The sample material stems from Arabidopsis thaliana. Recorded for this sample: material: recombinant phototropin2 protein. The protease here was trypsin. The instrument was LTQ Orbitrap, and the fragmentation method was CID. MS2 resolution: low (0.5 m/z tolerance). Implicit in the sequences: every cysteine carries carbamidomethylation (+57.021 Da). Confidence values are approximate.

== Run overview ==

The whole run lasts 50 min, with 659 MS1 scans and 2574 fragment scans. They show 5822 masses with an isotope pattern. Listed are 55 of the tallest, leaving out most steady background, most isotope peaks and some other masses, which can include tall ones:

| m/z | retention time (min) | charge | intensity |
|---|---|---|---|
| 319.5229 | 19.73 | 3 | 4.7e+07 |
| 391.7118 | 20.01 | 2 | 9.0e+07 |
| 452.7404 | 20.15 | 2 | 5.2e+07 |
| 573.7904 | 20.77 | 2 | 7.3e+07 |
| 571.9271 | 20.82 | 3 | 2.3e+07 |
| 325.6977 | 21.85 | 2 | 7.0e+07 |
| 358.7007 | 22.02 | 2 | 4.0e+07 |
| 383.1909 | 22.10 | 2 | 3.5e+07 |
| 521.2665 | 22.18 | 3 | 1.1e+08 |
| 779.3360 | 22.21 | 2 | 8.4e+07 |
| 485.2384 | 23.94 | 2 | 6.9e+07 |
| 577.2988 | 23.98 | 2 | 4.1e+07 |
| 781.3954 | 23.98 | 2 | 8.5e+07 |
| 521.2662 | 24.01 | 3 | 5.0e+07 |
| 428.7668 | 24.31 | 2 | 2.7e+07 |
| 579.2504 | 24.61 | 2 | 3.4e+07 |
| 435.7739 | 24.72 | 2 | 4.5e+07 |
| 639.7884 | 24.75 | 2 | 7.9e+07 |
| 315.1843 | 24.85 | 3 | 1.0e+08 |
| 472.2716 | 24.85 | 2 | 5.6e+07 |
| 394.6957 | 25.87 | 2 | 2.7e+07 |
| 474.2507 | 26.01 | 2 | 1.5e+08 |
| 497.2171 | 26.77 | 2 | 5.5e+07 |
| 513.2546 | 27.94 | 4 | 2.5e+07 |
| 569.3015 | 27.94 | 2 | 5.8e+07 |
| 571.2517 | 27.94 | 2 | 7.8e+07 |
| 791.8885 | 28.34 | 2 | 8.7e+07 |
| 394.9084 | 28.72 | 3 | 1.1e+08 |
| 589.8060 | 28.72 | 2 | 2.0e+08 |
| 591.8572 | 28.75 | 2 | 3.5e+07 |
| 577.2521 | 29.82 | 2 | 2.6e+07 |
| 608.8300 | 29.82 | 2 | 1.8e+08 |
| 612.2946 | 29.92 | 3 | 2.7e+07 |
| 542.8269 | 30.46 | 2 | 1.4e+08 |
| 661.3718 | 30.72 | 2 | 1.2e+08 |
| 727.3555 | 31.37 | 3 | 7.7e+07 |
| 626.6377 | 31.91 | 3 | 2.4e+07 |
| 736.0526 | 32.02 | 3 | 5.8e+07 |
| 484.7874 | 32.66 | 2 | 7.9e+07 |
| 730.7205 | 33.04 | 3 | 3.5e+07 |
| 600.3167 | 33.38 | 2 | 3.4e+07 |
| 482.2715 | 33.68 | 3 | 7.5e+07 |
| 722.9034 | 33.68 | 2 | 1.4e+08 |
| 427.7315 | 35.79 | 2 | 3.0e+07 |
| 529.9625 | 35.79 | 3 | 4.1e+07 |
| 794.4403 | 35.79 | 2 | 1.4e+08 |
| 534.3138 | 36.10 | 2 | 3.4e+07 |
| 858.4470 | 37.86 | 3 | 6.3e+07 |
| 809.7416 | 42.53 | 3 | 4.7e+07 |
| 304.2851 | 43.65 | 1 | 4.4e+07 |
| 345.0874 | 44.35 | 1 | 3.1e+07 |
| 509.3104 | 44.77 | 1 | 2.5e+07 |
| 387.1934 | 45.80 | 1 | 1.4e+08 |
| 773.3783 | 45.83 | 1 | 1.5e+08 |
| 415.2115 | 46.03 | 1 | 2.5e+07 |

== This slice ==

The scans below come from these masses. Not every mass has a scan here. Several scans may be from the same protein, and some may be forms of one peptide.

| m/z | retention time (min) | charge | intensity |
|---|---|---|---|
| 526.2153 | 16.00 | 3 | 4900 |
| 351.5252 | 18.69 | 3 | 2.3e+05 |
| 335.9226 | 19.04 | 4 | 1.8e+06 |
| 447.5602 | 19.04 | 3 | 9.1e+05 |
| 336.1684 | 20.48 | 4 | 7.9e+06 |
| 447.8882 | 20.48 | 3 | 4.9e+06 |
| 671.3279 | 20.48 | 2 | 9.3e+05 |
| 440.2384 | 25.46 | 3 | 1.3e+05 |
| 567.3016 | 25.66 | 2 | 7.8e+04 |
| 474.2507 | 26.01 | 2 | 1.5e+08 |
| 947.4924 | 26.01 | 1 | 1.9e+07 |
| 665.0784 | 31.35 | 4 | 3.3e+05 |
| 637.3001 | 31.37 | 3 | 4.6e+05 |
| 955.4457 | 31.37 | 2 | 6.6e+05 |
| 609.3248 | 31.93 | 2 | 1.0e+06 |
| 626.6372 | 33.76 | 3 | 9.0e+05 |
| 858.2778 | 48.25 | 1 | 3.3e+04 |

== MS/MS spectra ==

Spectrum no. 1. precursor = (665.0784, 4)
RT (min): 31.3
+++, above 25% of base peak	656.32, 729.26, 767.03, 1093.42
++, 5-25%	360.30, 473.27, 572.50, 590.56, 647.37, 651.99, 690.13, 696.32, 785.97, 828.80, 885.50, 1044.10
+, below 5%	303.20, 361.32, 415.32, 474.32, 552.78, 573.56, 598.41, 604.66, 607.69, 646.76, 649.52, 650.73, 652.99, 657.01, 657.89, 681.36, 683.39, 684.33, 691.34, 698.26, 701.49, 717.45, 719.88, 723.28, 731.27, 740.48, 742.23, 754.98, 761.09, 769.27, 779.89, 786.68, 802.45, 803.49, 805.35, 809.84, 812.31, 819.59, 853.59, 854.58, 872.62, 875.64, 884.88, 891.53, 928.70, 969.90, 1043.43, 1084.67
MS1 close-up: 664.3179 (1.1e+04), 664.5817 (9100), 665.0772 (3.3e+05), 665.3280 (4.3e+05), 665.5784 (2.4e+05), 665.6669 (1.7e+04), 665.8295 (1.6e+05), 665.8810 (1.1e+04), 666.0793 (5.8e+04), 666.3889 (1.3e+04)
Candidates, best first:
  HEDLLRM[+15.9949]EPEELM[+15.9949]LSTEVIGQR, probability 65%
  other, probability 35%
Interpreted peaks: 303.20 = y2+; 360.30 = y3+; 473.27 = y4+; 572.50 = y5+; 701.49 = y6+; 802.45 = y7+; 754.98 = b12++; 884.88 = b14++; 590.56 = b14+++; 928.70 = b15++; 1043.43 = b17++; 1093.42 = b18++; 729.26 = b18+++; 767.03 = b19+++; 785.97 = b20+++; 690.13 = b17-H2O+++ or b11-NH3++; 828.80 = b13++ or b21+++; 361.32 = y3+ isotope; 474.32 = y4+ isotope; 573.56 = y5+ isotope; 803.49 = y7+ isotope

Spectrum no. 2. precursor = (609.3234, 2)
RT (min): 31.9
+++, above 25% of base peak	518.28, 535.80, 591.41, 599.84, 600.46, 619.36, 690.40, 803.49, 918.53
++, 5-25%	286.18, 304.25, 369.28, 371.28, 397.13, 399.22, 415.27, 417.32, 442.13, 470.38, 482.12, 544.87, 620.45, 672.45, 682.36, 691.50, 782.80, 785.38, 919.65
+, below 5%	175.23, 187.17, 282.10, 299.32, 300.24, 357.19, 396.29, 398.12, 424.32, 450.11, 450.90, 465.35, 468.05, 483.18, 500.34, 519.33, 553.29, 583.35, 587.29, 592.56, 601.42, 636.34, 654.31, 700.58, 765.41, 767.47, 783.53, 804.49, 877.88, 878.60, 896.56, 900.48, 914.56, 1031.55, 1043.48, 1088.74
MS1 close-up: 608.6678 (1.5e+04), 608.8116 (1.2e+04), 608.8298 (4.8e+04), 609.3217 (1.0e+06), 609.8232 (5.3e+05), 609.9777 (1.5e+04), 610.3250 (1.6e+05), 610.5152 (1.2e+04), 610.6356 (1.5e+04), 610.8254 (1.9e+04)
Candidates, best first:
  Q[+0.9840]GIDLATTLER, probability 99%
Interpreted peaks: 175.23 = y1+; 304.25 = y2+; 417.32 = y3+; 518.28 = y4+; 619.36 = y5+; 690.40 = y6+; 803.49 = y7+; 918.53 = y8+; 1031.55 = y9+; 1088.74 = y10+; 544.87 = y10++; 187.17 = b2+; 300.24 = b3+; 415.27 = b4+; 914.56 = b9+; 1043.48 = b10+; 286.18 = y2-H2O+; 399.22 = y3-H2O+; 900.48 = y8-H2O+; 535.80 = y10-H2O++; 282.10 = b3-H2O+; 397.13 = b4-H2O+; 682.36 = b7-H2O+; 783.53 = b8-H2O+; 896.56 = b9-H2O+; 672.45 = y6-H2O+ or a7+; 600.46 = prec-H2O++; 519.33 = y4+ isotope; 620.45 = y5+ isotope; 691.50 = y6+ isotope; 804.49 = y7+ isotope; 919.65 = y8+ isotope

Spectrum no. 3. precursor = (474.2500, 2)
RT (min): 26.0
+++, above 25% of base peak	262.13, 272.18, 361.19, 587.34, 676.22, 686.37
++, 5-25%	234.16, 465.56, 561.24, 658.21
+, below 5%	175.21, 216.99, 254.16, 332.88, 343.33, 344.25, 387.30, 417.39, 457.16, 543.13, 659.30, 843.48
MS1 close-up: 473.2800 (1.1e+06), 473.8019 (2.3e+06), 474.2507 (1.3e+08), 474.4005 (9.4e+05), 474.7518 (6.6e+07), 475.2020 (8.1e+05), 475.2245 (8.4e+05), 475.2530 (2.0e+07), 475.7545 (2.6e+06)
Candidates, best first:
  NFVISDPR, probability 99%
Interpreted peaks: 175.21 = y1+; 272.18 = y2+; 387.30 = y3+; 587.34 = y5+; 686.37 = y6+; 262.13 = b2+; 361.19 = b3+; 561.24 = b5+; 676.22 = b6+; 254.16 = y2-H2O+; 344.25 = b3-NH3+; 658.21 = b6-H2O+; 234.16 = a2+; 465.56 = prec-H2O++

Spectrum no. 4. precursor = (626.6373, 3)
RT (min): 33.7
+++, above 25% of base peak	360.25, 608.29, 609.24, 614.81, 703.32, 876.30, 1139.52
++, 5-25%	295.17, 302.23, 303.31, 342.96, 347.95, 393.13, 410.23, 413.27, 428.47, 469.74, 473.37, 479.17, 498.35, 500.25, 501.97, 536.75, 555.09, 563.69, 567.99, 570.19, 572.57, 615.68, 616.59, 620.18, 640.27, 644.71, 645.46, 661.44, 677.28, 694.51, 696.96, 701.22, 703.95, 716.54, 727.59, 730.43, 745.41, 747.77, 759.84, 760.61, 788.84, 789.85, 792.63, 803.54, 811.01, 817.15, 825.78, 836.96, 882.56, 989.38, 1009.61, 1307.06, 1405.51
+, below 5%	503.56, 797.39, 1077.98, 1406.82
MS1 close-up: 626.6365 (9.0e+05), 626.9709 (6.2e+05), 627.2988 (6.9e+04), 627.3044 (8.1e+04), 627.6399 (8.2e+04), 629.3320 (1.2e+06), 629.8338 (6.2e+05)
Candidates, best first:
  M[+15.9949]EPEELMLSTEVIGQR, probability 60%
  MEP[+15.9949]EELMLSTEVIGQR, probability 20%
  MEPEELM[+15.9949]LSTEVIGQR, probability 15%
Localization is not certain.
Interpreted peaks (best match): 303.31 = y2+; 360.25 = y3+; 473.37 = y4+; 572.57 = y5+; 501.97 = y9++; 745.41 = b6+; 876.30 = b7+; 989.38 = b8+; 1405.51 = b12+; 703.32 = b12++; 759.84 = b13++; 788.84 = b14++; 614.81 = y11-H2O++; 792.63 = y14-H2O++; 694.51 = b12-H2O++

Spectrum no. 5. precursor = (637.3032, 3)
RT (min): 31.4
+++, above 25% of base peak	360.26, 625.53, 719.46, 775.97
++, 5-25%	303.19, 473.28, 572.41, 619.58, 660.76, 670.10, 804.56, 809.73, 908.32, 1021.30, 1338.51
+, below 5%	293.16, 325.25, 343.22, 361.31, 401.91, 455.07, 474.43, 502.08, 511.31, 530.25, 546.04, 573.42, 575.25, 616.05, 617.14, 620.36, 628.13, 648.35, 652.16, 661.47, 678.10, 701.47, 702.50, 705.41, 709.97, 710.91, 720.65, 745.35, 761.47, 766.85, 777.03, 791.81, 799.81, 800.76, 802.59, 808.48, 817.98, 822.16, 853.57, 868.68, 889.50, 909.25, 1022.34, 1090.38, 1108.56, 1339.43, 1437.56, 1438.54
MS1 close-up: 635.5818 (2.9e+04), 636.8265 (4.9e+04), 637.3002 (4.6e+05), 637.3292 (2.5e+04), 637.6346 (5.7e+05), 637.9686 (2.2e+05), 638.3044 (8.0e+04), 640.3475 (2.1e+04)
Candidates, best first:
  M[+31.9898]EPEELM[+15.9949]LSTEVIGQR, probability 85%
  other, probability 15%
Interpreted peaks: 303.19 = y2+; 360.26 = y3+; 473.28 = y4+; 572.41 = y5+; 701.47 = y6+; 802.59 = y7+; 889.50 = y8+; 809.73 = y14++; 293.16 = b2+; 908.32 = b7+; 1021.30 = b8+; 511.31 = b8++; 1108.56 = b9+; 1338.51 = b11+; 670.10 = b11++; 1437.56 = b12+; 719.46 = b12++; 775.97 = b13++; 804.56 = b14++; 343.22 = y3-NH3+; 660.76 = b11-H2O++; 361.31 = y3+ isotope; 474.43 = y4+ isotope; 573.42 = y5+ isotope; 702.50 = y6+ isotope; 909.25 = b7+ isotope; 1022.34 = b8+ isotope; 1339.43 = b11+ isotope

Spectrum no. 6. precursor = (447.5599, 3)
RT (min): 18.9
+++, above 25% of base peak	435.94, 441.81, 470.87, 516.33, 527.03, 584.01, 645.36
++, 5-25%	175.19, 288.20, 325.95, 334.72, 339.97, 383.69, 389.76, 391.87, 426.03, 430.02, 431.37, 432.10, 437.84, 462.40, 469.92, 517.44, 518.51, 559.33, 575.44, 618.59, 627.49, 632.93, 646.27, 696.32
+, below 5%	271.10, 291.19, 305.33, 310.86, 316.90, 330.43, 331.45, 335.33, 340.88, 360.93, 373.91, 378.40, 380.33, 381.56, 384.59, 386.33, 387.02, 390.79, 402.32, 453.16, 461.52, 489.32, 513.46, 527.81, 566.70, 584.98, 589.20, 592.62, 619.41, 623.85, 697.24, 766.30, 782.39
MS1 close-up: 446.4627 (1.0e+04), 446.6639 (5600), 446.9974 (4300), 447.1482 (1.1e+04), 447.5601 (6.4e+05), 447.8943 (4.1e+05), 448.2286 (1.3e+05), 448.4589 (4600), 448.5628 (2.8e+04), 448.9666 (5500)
Candidates, best first:
  SSNNRHEDLLR, probability 99%
Interpreted peaks: 175.19 = y1+; 288.20 = y2+; 516.33 = y4+; 645.36 = y5+; 782.39 = y6+; 469.92 = y7++; 527.03 = y8++; 627.49 = y10++; 559.33 = b5+; 696.32 = b6+; 470.87 = b8++; 389.76 = y9+++ or b10+++; 584.01 = y9++ or b10++; 441.81 = prec-H2O+++; 517.44 = y4+ isotope; 646.27 = y5+ isotope; 697.24 = b6+ isotope

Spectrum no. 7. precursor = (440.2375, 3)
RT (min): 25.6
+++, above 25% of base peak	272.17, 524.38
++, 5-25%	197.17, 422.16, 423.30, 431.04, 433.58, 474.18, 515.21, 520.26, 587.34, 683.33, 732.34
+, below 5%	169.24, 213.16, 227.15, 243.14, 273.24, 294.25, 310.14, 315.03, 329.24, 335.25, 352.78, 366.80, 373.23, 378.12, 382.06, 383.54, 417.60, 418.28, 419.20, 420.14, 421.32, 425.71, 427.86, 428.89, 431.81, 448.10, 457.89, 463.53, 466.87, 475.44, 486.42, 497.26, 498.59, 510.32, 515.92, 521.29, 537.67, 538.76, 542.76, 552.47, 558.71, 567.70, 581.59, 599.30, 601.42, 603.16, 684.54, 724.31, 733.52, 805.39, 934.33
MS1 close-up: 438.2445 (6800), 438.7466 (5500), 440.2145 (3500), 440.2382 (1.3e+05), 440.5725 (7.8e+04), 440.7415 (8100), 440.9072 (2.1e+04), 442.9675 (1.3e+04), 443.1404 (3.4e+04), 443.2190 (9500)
Against scan 3, this peptide measures about 371.21 Da heavier. Shared peaks include scan 3's y2+ and y5+. Moved by the same mass: scan 3's b3+ to 732.34 (b6+ here).
Candidates, best first:
  IEKN[+0.9840]FVISDPR, probability 98%
Interpreted peaks: 272.17 = y2+; 474.18 = y4+; 587.34 = y5+; 294.25 = y5++; 538.76 = y9++; 243.14 = b2+; 732.34 = b6+; 366.80 = b6++; 423.30 = b7++; 466.87 = b8++; 524.38 = b9++; 733.52 = b6+ isotope

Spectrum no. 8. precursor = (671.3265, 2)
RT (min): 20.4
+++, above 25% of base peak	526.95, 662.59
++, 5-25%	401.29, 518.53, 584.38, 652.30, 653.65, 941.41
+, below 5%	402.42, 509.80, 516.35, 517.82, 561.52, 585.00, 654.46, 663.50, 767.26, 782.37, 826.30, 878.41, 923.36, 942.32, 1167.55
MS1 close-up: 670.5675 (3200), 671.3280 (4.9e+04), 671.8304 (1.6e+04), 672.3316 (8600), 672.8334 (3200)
Against scan 6, the neutral mass is about 0.98 Da heavier. The peaks in common include scan 6's y4+, y6+ and y8++.
Candidates, best first:
  SSN[+0.9840]NRHEDLLR, probability 90%
  SSNN[+0.9840]RHEDLLR, probability 5%
Localization is not certain.
Interpreted peaks (best match): 401.29 = y3+; 516.35 = y4+; 782.37 = y6+; 526.95 = y8++; 826.30 = b7+; 941.41 = b8+; 517.82 = y8-H2O++; 923.36 = b8-H2O+; 584.38 = y9++ or b10++; 662.59 = prec-H2O++; 402.42 = y3+ isotope; 942.32 = b8+ isotope

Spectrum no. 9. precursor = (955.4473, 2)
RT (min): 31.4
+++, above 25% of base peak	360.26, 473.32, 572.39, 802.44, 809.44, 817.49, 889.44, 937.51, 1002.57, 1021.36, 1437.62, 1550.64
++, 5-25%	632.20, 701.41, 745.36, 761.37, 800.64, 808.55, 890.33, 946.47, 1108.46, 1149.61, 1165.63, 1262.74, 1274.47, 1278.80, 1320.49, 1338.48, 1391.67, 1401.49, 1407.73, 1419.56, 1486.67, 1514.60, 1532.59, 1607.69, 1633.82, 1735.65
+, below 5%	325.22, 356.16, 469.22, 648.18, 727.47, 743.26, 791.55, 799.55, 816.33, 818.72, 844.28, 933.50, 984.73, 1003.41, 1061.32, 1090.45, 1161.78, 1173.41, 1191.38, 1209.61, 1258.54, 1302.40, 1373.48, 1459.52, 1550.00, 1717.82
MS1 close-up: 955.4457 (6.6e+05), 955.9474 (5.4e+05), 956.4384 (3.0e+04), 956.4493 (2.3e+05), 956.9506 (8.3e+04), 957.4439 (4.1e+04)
Same neutral mass as scan 5, in a different charge state and at about the same time. A modification may sit on another residue here, which would move the fragments between the two sites. Shared peaks include scan 5's b11+, b12+, y3+, y4+, y5+, y6+, y7+ and y8+.
Candidates, best first:
  M[+15.9949]EPEELM[+31.9898]LSTEVIGQR, probability 90%
Interpreted peaks: 360.26 = y3+; 473.32 = y4+; 572.39 = y5+; 701.41 = y6+; 802.44 = y7+; 889.44 = y8+; 1002.57 = y9+; 1165.63 = y10+; 1278.80 = y11+; 1407.73 = y12+; 1633.82 = y14+; 817.49 = y14++; 632.20 = b5+; 745.36 = b6+; 1021.36 = b8+; 1108.46 = b9+; 1209.61 = b10+; 1338.48 = b11+; 1437.62 = b12+; 1550.64 = b13+; 1607.69 = b14+; 1735.65 = b15+; 808.55 = y14-H2O++; 356.16 = b3-H2O+; 1090.45 = b9-H2O+; 1191.38 = b10-H2O+; 1320.49 = b11-H2O+; 1419.56 = b12-H2O+; 1532.59 = b13-H2O+; 1717.82 = b15-H2O+; 946.47 = prec-H2O++

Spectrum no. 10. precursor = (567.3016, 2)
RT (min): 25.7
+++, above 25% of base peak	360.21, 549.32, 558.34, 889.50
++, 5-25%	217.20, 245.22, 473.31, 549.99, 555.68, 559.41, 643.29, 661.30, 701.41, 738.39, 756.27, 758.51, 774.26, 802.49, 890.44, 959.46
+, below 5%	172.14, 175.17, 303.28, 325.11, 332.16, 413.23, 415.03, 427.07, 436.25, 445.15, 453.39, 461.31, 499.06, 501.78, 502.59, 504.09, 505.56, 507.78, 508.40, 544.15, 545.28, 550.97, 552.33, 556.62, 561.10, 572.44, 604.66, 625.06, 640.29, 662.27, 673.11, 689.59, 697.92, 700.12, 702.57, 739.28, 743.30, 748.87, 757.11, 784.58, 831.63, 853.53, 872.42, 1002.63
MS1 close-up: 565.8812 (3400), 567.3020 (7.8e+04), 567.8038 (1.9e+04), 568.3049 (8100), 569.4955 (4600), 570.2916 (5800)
Compared with scan 9, the neutral mass is about 776.29 Da lighter. Recurring here: scan 9's y3+, y4+, y5+, y6+, y7+, y8+ and y9+. Shifted by that mass: that scan's b8+ to 245.22 (b2+ here), b9+ to 332.16 (b3+ here), b12+ to 661.30 (b6+ here), b15+ to 959.46 (b9+ here).
Candidates, best first:
  MLSTEVIGQR, probability 99%
Interpreted peaks: 175.17 = y1+; 303.28 = y2+; 360.21 = y3+; 473.31 = y4+; 572.44 = y5+; 701.41 = y6+; 802.49 = y7+; 889.50 = y8+; 1002.63 = y9+; 501.78 = y9++; 245.22 = b2+; 332.16 = b3+; 661.30 = b6+; 959.46 = b9+; 872.42 = y8-NH3+; 643.29 = b6-H2O+; 756.27 = b7-H2O+; 217.20 = a2+; 558.34 = prec-H2O++; 662.27 = b6+ isotope; 702.57 = y6+ isotope; 757.11 = b7-H2O+ isotope; 890.44 = y8+ isotope

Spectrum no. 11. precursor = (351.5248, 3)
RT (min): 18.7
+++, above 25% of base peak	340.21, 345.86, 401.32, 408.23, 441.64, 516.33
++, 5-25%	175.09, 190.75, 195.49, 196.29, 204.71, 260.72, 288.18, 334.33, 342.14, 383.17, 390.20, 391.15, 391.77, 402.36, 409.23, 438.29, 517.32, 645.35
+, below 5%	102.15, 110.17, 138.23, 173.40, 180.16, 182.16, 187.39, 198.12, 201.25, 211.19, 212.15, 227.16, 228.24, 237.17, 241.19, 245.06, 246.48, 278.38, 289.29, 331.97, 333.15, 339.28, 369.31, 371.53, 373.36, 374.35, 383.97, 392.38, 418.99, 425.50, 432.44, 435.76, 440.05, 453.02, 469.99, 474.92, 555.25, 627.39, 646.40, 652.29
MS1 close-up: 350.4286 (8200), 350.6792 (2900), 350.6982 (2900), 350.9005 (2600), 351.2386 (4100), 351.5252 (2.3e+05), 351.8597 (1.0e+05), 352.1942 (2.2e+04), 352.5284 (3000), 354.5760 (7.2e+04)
Relative to scan 6, the neutral mass is about 288.11 Da lighter. Shared peaks include that scan's y1+, y2+, y4+ and y5+. Shifted by that mass: scan 6's b6+ to 408.23 (b3+ here).
Candidates, best first:
  NRHEDLLR, probability 99%
Interpreted peaks: 175.09 = y1+; 288.18 = y2+; 401.32 = y3+; 516.33 = y4+; 645.35 = y5+; 391.77 = y6++; 408.23 = b3+; 204.71 = b3++; 652.29 = b5+; 390.20 = b3-H2O+; 345.86 = prec-H2O+++; 110.17 = Imm-H; 402.36 = y3+ isotope; 517.32 = y4+ isotope; 646.40 = y5+ isotope

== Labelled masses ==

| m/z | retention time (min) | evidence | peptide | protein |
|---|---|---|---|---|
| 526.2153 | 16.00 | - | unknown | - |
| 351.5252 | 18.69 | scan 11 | NRHEDLLR | PHOT2 |
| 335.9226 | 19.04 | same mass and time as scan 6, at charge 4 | SSNNRHEDLLR | PHOT2 |
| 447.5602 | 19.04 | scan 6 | SSNNRHEDLLR | PHOT2 |
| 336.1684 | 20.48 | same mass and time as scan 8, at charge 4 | SSN[+0.9840]NRHEDLLR (site uncertain) | PHOT2 |
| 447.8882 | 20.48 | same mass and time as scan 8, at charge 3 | SSN[+0.9840]NRHEDLLR (site uncertain) | PHOT2 |
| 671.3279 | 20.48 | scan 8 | SSN[+0.9840]NRHEDLLR (site uncertain) | PHOT2 |
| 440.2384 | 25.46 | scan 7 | IEKN[+0.9840]FVISDPR | PHOT2 |
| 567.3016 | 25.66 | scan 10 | MLSTEVIGQR | PHOT2 |
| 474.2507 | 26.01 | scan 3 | NFVISDPR | PHOT2 |
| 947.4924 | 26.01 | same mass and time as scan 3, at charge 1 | NFVISDPR | PHOT2 |
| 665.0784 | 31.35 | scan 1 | HEDLLRM[+15.9949]EPEELM[+15.9949]LSTEVIGQR (uncertain) | PHOT2, if the peptide is right |
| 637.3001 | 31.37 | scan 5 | M[+31.9898]EPEELM[+15.9949]LSTEVIGQR | PHOT2 |
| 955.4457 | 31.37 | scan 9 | M[+15.9949]EPEELM[+31.9898]LSTEVIGQR | PHOT2 |
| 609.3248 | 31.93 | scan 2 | Q[+0.9840]GIDLATTLER | PHOT2 |
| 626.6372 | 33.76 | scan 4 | M[+15.9949]EPEELMLSTEVIGQR (site uncertain) | PHOT2 |
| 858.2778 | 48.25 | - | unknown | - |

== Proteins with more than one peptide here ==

- Scans 2, 3, 4, 5, 6, 7, 8, 9, 10 and 11: 7 peptides of Phototropin-2 (PHOT2, P93025). These scans cover residues 336-362 and 376-397 of its 915 residues. Scan 1 may belong here too.